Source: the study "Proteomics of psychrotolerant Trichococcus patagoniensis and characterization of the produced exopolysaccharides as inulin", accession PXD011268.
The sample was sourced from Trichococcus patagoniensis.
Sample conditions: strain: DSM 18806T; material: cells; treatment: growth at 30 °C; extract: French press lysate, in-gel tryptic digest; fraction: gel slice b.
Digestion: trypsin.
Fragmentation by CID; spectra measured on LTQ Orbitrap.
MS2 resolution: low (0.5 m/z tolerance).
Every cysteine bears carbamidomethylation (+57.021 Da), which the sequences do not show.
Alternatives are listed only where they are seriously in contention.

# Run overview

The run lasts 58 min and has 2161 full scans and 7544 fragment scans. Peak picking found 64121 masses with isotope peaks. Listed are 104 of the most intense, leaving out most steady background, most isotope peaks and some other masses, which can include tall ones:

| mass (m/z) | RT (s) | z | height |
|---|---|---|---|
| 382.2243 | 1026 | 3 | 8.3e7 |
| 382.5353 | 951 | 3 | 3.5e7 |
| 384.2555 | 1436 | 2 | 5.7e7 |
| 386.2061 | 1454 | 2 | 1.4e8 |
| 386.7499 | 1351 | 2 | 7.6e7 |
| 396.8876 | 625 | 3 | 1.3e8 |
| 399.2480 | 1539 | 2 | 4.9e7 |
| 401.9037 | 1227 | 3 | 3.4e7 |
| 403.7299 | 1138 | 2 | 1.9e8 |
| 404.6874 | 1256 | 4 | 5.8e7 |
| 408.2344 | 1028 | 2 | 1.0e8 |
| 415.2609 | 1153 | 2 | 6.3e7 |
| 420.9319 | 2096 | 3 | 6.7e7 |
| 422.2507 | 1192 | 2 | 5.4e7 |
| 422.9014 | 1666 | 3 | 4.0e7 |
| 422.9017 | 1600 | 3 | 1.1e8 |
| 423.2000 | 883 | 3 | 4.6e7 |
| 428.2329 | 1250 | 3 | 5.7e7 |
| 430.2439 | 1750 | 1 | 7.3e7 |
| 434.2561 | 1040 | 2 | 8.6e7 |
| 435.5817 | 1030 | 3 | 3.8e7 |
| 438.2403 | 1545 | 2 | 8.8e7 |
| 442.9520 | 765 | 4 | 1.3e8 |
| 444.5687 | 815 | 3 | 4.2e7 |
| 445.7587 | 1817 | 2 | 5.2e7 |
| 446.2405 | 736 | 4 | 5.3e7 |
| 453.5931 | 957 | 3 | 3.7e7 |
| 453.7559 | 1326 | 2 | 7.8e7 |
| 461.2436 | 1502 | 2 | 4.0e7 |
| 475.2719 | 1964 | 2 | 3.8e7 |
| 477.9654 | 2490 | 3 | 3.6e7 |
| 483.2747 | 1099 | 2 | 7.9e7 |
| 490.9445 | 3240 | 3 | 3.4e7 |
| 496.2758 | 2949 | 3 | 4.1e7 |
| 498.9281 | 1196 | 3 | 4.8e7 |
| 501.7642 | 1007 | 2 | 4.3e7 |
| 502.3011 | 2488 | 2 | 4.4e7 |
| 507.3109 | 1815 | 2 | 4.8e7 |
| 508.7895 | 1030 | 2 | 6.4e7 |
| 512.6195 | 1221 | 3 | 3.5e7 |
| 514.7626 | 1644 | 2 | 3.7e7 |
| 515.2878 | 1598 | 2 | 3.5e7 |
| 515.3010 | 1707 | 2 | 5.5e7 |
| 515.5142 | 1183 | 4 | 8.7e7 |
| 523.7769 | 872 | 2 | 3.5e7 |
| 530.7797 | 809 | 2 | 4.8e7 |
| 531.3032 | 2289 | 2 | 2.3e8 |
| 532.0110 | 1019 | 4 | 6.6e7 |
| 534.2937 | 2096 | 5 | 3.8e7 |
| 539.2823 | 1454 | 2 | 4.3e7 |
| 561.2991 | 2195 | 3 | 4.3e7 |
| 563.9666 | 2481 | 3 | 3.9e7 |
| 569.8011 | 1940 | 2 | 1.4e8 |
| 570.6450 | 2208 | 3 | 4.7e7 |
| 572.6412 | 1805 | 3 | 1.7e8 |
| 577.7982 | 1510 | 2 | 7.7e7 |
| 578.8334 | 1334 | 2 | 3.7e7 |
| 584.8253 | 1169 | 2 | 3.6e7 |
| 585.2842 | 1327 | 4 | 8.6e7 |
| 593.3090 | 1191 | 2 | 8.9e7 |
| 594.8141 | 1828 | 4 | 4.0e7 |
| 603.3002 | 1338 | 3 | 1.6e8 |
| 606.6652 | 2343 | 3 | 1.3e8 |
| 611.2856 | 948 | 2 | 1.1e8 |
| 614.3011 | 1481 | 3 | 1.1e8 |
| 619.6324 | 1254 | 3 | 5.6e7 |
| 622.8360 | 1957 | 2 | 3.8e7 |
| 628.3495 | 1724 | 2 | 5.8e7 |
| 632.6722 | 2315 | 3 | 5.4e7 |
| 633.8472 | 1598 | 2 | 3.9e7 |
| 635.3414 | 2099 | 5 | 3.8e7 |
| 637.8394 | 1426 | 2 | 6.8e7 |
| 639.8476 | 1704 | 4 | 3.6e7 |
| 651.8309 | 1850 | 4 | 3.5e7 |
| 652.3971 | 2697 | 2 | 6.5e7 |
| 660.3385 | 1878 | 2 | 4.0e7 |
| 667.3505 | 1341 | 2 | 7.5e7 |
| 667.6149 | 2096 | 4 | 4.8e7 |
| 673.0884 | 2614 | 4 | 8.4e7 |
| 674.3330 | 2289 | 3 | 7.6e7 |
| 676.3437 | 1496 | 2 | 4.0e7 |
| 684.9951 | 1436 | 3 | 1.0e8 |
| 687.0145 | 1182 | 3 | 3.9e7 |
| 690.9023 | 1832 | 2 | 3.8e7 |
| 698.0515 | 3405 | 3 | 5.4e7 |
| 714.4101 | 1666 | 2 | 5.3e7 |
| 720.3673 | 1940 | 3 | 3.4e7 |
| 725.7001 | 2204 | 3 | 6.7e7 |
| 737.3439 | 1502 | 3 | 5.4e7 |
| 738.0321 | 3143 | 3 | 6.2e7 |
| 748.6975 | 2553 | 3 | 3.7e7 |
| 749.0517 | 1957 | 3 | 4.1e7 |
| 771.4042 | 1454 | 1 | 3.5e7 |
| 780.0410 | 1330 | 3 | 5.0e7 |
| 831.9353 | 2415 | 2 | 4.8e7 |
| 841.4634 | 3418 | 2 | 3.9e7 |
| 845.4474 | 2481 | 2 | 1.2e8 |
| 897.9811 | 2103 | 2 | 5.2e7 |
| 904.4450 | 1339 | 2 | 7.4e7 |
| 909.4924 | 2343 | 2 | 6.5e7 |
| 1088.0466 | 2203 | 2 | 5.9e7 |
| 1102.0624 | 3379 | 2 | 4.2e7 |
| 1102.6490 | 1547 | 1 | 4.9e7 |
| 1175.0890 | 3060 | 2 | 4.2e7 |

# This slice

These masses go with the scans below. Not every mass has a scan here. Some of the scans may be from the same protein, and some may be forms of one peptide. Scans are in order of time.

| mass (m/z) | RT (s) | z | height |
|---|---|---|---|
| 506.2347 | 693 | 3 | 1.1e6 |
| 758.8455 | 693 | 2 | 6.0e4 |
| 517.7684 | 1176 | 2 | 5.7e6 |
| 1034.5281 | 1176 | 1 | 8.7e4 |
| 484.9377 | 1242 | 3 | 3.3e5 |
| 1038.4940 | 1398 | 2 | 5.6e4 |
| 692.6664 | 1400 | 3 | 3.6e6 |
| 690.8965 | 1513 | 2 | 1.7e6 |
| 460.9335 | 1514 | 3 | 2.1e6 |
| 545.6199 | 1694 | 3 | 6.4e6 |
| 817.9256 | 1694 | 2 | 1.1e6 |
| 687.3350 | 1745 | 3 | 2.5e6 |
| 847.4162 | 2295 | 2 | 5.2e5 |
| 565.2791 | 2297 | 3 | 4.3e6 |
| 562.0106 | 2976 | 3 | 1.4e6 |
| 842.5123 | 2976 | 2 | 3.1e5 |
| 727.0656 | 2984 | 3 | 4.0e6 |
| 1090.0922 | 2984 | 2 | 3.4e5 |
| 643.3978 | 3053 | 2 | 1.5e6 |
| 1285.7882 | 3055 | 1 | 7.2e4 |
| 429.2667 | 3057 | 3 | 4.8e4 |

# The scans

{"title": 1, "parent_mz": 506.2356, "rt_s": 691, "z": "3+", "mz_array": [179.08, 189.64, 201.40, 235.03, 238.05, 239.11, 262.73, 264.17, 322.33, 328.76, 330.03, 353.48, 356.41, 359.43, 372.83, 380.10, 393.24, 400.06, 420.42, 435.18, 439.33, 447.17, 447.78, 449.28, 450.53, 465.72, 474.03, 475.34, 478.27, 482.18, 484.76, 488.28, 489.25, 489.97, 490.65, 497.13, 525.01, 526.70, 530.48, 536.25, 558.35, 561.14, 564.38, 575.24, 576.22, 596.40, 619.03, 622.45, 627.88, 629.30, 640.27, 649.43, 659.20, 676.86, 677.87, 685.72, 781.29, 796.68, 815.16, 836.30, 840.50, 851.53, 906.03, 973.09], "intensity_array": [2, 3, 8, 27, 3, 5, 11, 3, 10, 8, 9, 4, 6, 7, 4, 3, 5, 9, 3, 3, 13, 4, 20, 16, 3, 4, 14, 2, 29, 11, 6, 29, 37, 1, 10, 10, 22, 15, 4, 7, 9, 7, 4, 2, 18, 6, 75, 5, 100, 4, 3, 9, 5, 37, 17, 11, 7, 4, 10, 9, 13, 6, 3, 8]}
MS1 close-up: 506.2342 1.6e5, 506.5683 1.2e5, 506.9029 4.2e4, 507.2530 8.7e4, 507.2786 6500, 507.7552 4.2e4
Peaks accounted for: y4 447.17; y5 +E 576.22; y10^2 627.88; b6^2 420.42; b11^2 685.72; y6-H2O^2 330.03; b8-H2O^2 526.70; a2 235.03; y10-H2O^2 or y10-NH3^2 619.03
Leading candidate: YVERYETEGNEK
How sure: 99%
Source protein: Fe-S cluster assembly protein SufD (C8U37_1127, A0A2T5IIV9)

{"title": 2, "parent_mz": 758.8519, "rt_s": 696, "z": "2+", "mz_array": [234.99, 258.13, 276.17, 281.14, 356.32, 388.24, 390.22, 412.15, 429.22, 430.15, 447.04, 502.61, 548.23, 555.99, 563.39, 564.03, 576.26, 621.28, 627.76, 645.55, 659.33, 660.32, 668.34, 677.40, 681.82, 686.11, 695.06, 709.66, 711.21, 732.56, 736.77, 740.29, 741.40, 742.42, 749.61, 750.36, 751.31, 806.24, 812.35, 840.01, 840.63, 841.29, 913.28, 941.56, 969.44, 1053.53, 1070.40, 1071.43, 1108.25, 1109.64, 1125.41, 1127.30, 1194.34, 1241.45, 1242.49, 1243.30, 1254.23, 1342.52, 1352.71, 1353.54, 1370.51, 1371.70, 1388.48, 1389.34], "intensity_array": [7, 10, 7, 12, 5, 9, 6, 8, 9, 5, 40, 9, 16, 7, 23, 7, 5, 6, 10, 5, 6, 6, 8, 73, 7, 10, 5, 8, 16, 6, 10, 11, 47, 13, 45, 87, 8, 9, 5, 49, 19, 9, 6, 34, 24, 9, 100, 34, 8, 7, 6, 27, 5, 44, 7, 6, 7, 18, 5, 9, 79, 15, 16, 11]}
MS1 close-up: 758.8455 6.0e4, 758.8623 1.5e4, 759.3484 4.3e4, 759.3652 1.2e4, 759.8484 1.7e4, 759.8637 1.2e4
The same neutral mass as scan 1, at another charge and at about the same time. Shared peaks include that scan's y4, y5 and y10^2.
Peaks accounted for: y2 +EK 276.17; y3 +N 390.22; y4 +G 447.04; y5 +E 576.26; y7 +ET 806.24; y8 +Y 969.44; y9 +R 1125.41; y9^2 563.39; y10^2 +E 627.76; y11 +V 1353.54; b4 548.23; b5 +Y 711.21; b7 +ET 941.56; b8 +E 1070.40; b9 +G 1127.30; b10 +N 1241.45; b11 +E 1370.51; y2-H2O 258.13; y4-H2O 429.22; y6-H2O 659.33; y11-H2O^2 668.34; a2 234.99; a6 812.35; a7 913.28; a11 1342.52; y6 or y11^2 677.40; p-H2O^2 749.61; b8 isotope 1071.43; b10 isotope 1242.49; b11 isotope 1371.70
Leading candidate: YVERYETEGNEK
How sure: 99%
Source protein: Fe-S cluster assembly protein SufD (C8U37_1127, A0A2T5IIV9)

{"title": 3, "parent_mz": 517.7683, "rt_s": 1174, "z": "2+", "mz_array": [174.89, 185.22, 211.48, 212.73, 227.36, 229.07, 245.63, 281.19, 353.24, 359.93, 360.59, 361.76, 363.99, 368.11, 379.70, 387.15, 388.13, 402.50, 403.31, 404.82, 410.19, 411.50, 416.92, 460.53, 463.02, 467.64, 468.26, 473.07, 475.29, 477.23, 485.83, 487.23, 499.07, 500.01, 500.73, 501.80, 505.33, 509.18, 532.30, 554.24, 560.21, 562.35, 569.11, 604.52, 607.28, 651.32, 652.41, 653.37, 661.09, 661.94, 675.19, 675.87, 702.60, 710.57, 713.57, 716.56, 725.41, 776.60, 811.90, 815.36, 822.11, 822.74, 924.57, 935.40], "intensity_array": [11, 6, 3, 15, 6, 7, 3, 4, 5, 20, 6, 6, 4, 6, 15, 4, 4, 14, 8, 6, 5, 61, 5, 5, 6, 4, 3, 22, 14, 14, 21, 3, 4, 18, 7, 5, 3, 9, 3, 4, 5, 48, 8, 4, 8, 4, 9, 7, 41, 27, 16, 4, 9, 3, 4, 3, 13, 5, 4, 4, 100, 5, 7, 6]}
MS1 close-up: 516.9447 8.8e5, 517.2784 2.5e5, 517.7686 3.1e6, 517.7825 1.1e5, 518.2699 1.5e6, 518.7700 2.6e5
Peaks accounted for: y1 +R 174.89; y5 562.35; y7 +M[+15.9949]L 822.11; y7^2 411.50; y8 +L 935.40; b2 +VL 212.73; b4 +M[+15.9949]L 473.07; b5 +S 560.21; y7-H2O^2 402.50; y3 or b3 359.93; y6 or b6 675.19
Leading candidate: VLM[+15.9949]LSDNAR
How sure: 99%
Source protein: Fe-S cluster assembly protein SufD (C8U37_1127, A0A2T5IIV9)

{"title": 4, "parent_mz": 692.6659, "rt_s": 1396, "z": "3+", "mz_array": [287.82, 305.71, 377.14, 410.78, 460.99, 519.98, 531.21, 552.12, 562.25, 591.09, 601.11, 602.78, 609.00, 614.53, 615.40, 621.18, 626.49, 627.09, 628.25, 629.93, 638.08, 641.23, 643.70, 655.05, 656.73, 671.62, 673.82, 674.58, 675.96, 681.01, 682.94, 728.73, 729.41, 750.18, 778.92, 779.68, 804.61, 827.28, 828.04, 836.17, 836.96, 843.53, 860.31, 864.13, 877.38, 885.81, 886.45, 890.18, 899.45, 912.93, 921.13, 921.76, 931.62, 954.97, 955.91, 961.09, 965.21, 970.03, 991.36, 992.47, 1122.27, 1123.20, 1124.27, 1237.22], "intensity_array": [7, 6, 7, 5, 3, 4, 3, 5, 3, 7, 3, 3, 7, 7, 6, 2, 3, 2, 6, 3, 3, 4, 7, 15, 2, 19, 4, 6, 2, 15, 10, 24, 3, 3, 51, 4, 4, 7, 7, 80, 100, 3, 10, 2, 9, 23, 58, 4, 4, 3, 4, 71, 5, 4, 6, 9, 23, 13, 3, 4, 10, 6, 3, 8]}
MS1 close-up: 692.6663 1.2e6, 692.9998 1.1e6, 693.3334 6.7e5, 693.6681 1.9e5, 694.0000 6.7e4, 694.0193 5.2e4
Peaks accounted for: y10^2 626.49; y11^2 +G 655.05; y12^2 +M[+15.9949] 728.73; y13^2 +T 778.92; y14^2 +D 836.17; y15^2 +V 885.81; y16^2 +A 921.76; y17^2 +S 965.21; b6 621.18; y15-NH3^2 or y15-H2O^2 877.38
Leading candidate: FSAVDTM[+15.9949]GENTSVYINRR
How sure: 99%
Source protein: Fe-S cluster assembly protein SufD (C8U37_1127, A0A2T5IIV9)

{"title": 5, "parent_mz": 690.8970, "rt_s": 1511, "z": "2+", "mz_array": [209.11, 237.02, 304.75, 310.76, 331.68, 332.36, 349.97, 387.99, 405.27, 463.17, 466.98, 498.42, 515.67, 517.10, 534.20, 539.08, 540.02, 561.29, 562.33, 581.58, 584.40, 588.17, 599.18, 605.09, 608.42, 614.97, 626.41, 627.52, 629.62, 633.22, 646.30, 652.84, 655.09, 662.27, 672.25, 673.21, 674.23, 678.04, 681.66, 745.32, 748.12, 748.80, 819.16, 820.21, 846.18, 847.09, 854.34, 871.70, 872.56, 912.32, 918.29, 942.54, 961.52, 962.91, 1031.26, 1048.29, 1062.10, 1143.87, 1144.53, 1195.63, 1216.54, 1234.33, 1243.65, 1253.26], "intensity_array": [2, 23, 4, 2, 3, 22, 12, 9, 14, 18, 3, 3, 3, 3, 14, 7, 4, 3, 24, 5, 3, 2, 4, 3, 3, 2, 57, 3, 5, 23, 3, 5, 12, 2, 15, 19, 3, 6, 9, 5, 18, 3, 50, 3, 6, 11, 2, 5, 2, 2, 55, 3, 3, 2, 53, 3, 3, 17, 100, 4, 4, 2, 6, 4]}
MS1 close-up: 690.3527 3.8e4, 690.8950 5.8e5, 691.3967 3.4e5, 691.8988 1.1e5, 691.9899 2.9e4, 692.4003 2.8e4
Peaks accounted for: y8 819.16; y9 +V 918.29; y10 +L 1031.26; y11 +L 1144.53; y12 +V 1243.65; b2 +HV 237.02; b3 +L 349.97; b4 +L 463.17; b5 +V 562.33; b8 +ADV 847.09; b9 +N 961.52; b10 +S 1048.29; b12 +SV 1234.33; y5-NH3 517.10; b12-H2O 1216.54; a2 209.11; y5 or a5 534.20; y6 or b6 633.22; y7 or b7 748.12; p-H2O^2 681.66; y8 isotope 820.21
Leading candidate: HVLLVADVNSSVK
How sure: 99%
Source protein: Fe-S cluster assembly protein SufD (C8U37_1127, A0A2T5IIV9)

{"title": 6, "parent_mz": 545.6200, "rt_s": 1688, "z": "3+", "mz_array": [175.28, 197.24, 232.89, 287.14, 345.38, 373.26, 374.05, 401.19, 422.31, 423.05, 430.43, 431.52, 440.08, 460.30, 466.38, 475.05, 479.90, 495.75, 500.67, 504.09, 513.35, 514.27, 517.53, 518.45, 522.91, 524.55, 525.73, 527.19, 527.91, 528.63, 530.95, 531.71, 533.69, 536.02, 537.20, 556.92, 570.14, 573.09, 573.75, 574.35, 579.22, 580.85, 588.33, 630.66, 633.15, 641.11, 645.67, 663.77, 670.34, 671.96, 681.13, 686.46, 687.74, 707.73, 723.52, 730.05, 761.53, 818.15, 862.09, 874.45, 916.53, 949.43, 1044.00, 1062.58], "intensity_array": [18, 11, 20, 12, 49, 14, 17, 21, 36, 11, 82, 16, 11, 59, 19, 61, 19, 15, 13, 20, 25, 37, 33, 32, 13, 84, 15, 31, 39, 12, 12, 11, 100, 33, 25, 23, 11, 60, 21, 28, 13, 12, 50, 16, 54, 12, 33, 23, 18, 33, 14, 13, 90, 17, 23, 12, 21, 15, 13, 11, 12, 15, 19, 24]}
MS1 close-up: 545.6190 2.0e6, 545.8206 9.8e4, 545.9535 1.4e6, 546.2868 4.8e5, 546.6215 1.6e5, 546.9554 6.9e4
Peaks accounted for: y1 +R 175.28; y3 +AV 345.38; y4 +D 460.30; y5 +L 573.09; y6 +L 686.46; y8 +TS 874.45; y12^2 687.74; b4 504.09; b5 +E 633.15; b6 +K 761.53; b8 +TS 949.43; b8^2 475.05; b9 +L 1062.58; b10^2 +L 588.33; b11^2 +D 645.67; b8-H2O^2 466.38; b9-H2O^2 522.91
Leading candidate: M[+15.9949]LNEEKTSLLDAVR
How sure: 99%
Source protein: Fe-S cluster assembly protein SufD (C8U37_1127, A0A2T5IIV9)

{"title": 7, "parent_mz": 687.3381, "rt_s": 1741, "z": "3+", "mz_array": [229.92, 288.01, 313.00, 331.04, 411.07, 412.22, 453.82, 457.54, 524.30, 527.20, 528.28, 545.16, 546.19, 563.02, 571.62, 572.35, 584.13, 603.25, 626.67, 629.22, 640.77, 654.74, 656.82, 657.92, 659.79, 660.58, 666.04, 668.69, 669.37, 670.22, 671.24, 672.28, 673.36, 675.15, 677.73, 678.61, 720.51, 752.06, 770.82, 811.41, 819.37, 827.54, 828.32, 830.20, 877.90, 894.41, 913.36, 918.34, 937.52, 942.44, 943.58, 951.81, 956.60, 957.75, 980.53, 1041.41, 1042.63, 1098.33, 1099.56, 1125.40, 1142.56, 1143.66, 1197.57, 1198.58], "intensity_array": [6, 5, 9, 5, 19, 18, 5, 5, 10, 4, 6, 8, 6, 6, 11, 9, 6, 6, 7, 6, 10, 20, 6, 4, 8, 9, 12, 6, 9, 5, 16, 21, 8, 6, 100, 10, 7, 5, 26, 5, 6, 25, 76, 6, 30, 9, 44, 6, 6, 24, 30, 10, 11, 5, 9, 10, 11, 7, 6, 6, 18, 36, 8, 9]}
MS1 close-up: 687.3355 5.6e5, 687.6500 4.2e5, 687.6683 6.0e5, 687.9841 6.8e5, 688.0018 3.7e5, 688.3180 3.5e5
Relative to scan 4, the neutral mass is about 15.98 Da lighter. Recurring here: that scan's y10^2 and y11^2. Moved by the same mass, divided by the ion's charge: that scan's y12^2 to 720.51, y13^2 to 770.82, y14^2 to 828.32, y15^2 to 877.90, y16^2 to 913.36.
Peaks accounted for: y2 +RR 331.04; y6^2 411.07; y10^2 626.67; y11^2 +G 654.74; y12^2 +M 720.51; y13^2 +T 770.82; y14^2 +D 828.32; y15^2 +V 877.90; y16^2 +A 913.36; b17^2 943.58; b6-H2O 603.25
Leading candidate: FSAVDTMGENTSVYINRR
How sure: 99%
Source protein: Fe-S cluster assembly protein SufD (C8U37_1127, A0A2T5IIV9)

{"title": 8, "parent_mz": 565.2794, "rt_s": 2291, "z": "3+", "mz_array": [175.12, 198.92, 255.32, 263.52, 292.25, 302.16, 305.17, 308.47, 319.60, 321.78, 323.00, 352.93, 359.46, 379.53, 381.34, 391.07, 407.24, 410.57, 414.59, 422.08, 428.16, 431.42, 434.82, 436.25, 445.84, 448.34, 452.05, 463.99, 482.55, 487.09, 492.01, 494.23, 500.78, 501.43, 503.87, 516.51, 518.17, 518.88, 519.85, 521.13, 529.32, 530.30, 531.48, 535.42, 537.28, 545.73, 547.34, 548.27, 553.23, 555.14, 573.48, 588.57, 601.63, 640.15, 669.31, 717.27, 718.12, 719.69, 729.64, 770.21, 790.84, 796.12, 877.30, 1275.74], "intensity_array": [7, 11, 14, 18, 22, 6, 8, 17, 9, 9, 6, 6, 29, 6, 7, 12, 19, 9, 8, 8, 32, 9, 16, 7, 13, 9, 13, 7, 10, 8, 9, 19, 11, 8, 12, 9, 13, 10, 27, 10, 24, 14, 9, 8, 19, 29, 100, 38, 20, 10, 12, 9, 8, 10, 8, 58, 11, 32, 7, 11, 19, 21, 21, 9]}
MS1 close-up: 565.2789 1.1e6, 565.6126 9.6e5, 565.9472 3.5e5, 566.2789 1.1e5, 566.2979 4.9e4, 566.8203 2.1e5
Peaks accounted for: y1 +R 175.12; y3 +WM 492.01; y8^2 553.23; y11^2 +SIE 717.27; y12^2 +F 790.84; b9^2 537.28; b10^2 +E 601.63
Leading candidate: LFSIEKEEPEWMR
How sure: 90%
Source protein: Fe-S cluster assembly protein SufD (C8U37_1127, A0A2T5IIV9)

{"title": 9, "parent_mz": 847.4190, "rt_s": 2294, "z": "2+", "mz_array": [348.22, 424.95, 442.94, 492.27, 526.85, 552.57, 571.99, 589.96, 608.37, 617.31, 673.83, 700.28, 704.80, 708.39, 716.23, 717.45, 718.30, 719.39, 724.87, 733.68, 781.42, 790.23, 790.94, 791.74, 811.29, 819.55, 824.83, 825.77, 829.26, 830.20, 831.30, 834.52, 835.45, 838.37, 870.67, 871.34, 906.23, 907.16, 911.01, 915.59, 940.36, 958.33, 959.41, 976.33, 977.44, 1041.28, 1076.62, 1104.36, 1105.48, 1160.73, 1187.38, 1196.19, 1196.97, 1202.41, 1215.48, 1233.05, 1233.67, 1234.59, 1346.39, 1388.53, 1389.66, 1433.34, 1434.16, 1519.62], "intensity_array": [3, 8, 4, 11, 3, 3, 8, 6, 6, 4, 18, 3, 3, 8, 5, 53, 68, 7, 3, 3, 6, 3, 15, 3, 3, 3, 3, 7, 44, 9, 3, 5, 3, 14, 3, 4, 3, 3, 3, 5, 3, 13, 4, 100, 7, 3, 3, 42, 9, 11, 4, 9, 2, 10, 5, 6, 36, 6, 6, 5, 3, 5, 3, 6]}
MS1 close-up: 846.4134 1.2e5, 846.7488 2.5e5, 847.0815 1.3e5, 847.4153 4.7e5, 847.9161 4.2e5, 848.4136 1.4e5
Same neutral mass as scan 8, in a different charge state and at about the same time. The peaks in common include scan 8's y3, y11^2 and y12^2.
Peaks accounted for: y3 +WMR 492.27; y7 976.33; y8 +K 1104.36; y9 +E 1233.67; y9^2 617.31; y10 +I 1346.39; y10^2 673.83; y11^2 +S 717.45; y12^2 +F 790.94; b3 +LFS 348.22; b10 1202.41; b11 +W 1388.53; b12 +M 1519.62; y9-H2O 1215.48; y11-H2O^2 708.39; b5-H2O 571.99; b7-H2O 829.26; y5 or b6 718.30; b8-H2O or y7-H2O 958.33; p-H2O^2 838.37; b7-H2O isotope 830.20; y7 isotope 977.44; y8 isotope 1105.48; y9 isotope 1234.59; b11 isotope 1389.66
Leading candidate: LFSIEKEEPEWMR
How sure: 99%
Source protein: Fe-S cluster assembly protein SufD (C8U37_1127, A0A2T5IIV9)

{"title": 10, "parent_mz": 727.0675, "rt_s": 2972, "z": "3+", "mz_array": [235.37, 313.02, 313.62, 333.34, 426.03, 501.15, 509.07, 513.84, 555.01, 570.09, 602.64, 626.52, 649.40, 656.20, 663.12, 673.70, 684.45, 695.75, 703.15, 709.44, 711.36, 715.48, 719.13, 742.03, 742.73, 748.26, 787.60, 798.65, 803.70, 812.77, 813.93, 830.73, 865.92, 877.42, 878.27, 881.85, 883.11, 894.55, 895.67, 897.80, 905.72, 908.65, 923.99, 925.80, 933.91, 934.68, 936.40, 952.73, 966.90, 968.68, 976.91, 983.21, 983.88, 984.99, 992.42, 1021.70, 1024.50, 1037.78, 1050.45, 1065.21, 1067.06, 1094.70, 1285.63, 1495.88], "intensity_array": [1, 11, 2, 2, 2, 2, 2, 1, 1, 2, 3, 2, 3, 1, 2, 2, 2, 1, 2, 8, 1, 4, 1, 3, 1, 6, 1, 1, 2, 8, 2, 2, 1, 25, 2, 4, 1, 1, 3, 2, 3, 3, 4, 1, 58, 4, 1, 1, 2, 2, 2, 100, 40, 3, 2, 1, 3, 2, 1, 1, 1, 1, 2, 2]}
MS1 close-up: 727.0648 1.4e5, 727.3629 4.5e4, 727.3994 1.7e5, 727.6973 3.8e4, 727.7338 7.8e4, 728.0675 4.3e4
Peaks accounted for: y13^2 748.26; y14^2 +E 812.77; y16^2 +IE 933.91; y17^2 +V 983.21; b3 +NVV 313.02; y15^2 or b8-NH3 877.42
Leading candidate: NVVIEEPLEALFIQNSHVK
How sure: 90%
Source protein: Fe-S cluster assembly protein SufD (C8U37_1127, A0A2T5IIV9)

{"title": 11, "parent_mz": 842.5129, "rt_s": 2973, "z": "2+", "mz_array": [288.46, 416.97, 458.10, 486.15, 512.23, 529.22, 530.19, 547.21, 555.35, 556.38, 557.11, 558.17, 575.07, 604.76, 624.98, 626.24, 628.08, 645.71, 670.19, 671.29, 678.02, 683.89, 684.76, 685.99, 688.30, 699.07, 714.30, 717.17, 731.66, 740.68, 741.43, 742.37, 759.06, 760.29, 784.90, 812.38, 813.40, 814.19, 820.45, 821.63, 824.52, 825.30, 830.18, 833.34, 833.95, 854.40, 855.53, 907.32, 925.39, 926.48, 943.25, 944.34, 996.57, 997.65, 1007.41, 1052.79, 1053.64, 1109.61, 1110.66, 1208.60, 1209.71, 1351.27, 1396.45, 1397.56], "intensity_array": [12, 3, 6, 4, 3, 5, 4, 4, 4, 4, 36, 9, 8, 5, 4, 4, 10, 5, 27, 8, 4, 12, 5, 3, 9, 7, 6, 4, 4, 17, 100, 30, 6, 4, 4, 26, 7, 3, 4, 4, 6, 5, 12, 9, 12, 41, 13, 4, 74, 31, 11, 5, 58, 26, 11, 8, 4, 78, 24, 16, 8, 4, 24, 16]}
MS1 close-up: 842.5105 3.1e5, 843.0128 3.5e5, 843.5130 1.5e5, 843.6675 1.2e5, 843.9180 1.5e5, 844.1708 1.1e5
Peaks accounted for: y3 +EIR 416.97; y6 +PVK 741.43; y7 +I 854.40; y8 +A 925.39; y9 +A 996.57; y10 +I 1109.61; y10^2 555.35; y11 +V 1208.60; y11^2 604.76; y13^2 +GT 683.89; y14^2 +L 740.68; b6 575.07; b7 +I 688.30; b9 +AA 830.18; b10 +I 943.25; b14 1396.45; y5-H2O 626.24; y8-H2O 907.32; b5-H2O 458.10; b6-H2O 557.11; b7-H2O 670.19; b9-H2O 812.38; a6 547.21; p-H2O^2 833.34; b6-H2O isotope 558.17; b7-H2O isotope 671.29; y6 isotope 742.37; b9-H2O isotope 813.40; y7 isotope 855.53; y8 isotope 926.48; b10 isotope 944.34; y9 isotope 997.65; y10 isotope 1110.66; y11 isotope 1209.71; b14 isotope 1397.56
Leading candidate: GFLGTVIAAIPVKEIR
How sure: 99%
Source protein: Fe-S cluster assembly protein SufD (C8U37_1127, A0A2T5IIV9)

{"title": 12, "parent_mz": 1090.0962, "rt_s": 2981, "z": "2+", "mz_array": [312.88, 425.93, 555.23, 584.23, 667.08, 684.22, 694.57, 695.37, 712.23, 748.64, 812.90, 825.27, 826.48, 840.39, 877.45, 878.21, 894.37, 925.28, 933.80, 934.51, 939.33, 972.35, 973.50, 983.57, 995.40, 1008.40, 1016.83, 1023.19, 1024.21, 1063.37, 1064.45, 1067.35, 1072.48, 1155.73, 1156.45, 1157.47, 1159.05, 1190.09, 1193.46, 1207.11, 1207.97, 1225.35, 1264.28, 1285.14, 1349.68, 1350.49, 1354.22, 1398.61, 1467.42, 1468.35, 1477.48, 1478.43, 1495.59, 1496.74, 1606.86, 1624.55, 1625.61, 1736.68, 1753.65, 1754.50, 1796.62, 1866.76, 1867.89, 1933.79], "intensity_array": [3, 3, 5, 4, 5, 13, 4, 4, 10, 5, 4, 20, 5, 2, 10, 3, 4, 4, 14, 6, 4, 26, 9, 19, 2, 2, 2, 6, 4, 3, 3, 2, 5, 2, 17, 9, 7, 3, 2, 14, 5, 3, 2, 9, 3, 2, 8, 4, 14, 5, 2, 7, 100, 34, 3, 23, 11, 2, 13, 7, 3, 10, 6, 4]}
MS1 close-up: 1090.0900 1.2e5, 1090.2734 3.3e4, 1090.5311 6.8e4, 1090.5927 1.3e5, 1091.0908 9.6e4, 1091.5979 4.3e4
The same neutral mass as scan 10, at another charge and at about the same time. Shared peaks include that scan's b3, y14^2, y16^2 and y17^2.
Peaks accounted for: y5 584.23; y6 +Q 712.23; y7 +I 825.27; y8 +F 972.35; y10 +AL 1156.45; y12 +LE 1398.61; y13 +P 1495.59; y14 +E 1624.55; y14^2 812.90; y15 +E 1753.65; y15^2 877.45; y16 +I 1866.76; y16^2 933.80; y17^2 +V 983.57; b3 +NVV 312.88; b4 +I 425.93; b5 +E 555.23; b6 +E 684.22; b8 +PL 894.37; b9 +E 1023.19; b13 1467.42; b16 +QNS 1796.62; b17 +H 1933.79; b18^2 +V 1016.83; y9-H2O 1067.35; y15-NH3 1736.68; b6-NH3 667.08; a9 995.40; y8 isotope 973.50; b9 isotope 1024.21; y10 isotope 1157.47; b13 isotope 1468.35; y13 isotope 1496.74; y14 isotope 1625.61; y15 isotope 1754.50; y16 isotope 1867.89
Leading candidate: NVVIEEPLEALFIQNSHVK
How sure: 99%
Source protein: Fe-S cluster assembly protein SufD (C8U37_1127, A0A2T5IIV9)

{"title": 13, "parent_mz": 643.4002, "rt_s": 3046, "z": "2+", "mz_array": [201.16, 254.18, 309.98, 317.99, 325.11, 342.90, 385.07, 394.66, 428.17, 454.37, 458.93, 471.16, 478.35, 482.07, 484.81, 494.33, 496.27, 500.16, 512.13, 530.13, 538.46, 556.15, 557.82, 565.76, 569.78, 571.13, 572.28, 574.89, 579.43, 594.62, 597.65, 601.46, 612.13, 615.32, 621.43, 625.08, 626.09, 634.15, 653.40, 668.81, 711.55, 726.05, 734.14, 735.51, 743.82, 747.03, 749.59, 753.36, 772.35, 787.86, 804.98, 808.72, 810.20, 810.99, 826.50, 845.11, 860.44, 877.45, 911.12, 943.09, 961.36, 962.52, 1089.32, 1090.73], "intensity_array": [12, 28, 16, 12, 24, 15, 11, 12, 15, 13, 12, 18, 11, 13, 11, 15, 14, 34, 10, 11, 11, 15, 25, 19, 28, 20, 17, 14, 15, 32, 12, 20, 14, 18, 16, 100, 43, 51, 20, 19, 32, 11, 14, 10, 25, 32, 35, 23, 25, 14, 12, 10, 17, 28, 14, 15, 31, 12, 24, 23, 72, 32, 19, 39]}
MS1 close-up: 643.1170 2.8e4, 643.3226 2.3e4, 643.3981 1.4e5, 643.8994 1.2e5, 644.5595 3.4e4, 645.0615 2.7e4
Relative to scan 11, the neutral mass is about 398.23 Da lighter. Shifted by that mass, divided by the ion's charge: scan 11's y6 to 342.90 (y3 here), y10 to 711.55 (y7 here), y11 to 810.20 (y8 here), y13^2 to 484.81 (y10^2 here).
Peaks accounted for: y3 +PVK 342.90; y7 711.55; y8 +V 810.20; y10^2 +GT 484.81; b3 +GFL 317.99; y3-H2O 325.11; p-H2O^2 634.15
Leading candidate: GFLGTVIAAIPVK
How sure: 90%
Source protein: Fe-S cluster assembly protein SufD (C8U37_1127, A0A2T5IIV9)

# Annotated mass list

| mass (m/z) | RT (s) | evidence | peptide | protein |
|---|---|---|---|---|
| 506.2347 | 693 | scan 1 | YVERYETEGNEK | Fe-S cluster assembly protein SufD (A0A2T5IIV9) |
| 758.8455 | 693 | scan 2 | YVERYETEGNEK | Fe-S cluster assembly protein SufD (A0A2T5IIV9) |
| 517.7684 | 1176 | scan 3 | VLM[+15.9949]LSDNAR | Fe-S cluster assembly protein SufD (A0A2T5IIV9) |
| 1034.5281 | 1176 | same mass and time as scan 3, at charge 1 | VLM[+15.9949]LSDNAR | Fe-S cluster assembly protein SufD (A0A2T5IIV9) |
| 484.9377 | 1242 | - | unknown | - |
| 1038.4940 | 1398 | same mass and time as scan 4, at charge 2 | FSAVDTM[+15.9949]GENTSVYINRR | Fe-S cluster assembly protein SufD (A0A2T5IIV9) |
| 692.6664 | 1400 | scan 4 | FSAVDTM[+15.9949]GENTSVYINRR | Fe-S cluster assembly protein SufD (A0A2T5IIV9) |
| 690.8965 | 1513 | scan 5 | HVLLVADVNSSVK | Fe-S cluster assembly protein SufD (A0A2T5IIV9) |
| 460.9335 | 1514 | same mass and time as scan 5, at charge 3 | HVLLVADVNSSVK | Fe-S cluster assembly protein SufD (A0A2T5IIV9) |
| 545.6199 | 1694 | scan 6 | M[+15.9949]LNEEKTSLLDAVR | Fe-S cluster assembly protein SufD (A0A2T5IIV9) |
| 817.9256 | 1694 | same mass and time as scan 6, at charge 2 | M[+15.9949]LNEEKTSLLDAVR | Fe-S cluster assembly protein SufD (A0A2T5IIV9) |
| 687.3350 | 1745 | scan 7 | FSAVDTMGENTSVYINRR | Fe-S cluster assembly protein SufD (A0A2T5IIV9) |
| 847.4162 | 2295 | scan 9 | LFSIEKEEPEWMR | Fe-S cluster assembly protein SufD (A0A2T5IIV9) |
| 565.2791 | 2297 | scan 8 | LFSIEKEEPEWMR | Fe-S cluster assembly protein SufD (A0A2T5IIV9) |
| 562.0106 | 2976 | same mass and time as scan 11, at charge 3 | GFLGTVIAAIPVKEIR | Fe-S cluster assembly protein SufD (A0A2T5IIV9) |
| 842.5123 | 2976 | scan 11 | GFLGTVIAAIPVKEIR | Fe-S cluster assembly protein SufD (A0A2T5IIV9) |
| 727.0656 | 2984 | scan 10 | NVVIEEPLEALFIQNSHVK | Fe-S cluster assembly protein SufD (A0A2T5IIV9) |
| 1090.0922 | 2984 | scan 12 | NVVIEEPLEALFIQNSHVK | Fe-S cluster assembly protein SufD (A0A2T5IIV9) |
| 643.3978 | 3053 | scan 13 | GFLGTVIAAIPVK | Fe-S cluster assembly protein SufD (A0A2T5IIV9) |
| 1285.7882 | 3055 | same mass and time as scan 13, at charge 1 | GFLGTVIAAIPVK | Fe-S cluster assembly protein SufD (A0A2T5IIV9) |
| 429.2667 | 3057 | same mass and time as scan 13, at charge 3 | GFLGTVIAAIPVK | Fe-S cluster assembly protein SufD (A0A2T5IIV9) |

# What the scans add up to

- Scans 1, 2, 3, 4, 5, 6, 7, 8, 9, 10, 11, 12 and 13: 9 peptides of Fe-S cluster assembly protein SufD (C8U37_1127, A0A2T5IIV9). These scans cover residues 1-27, 157-175, 181-205, 224-241, 343-351 and 401-416 of its 430 residues.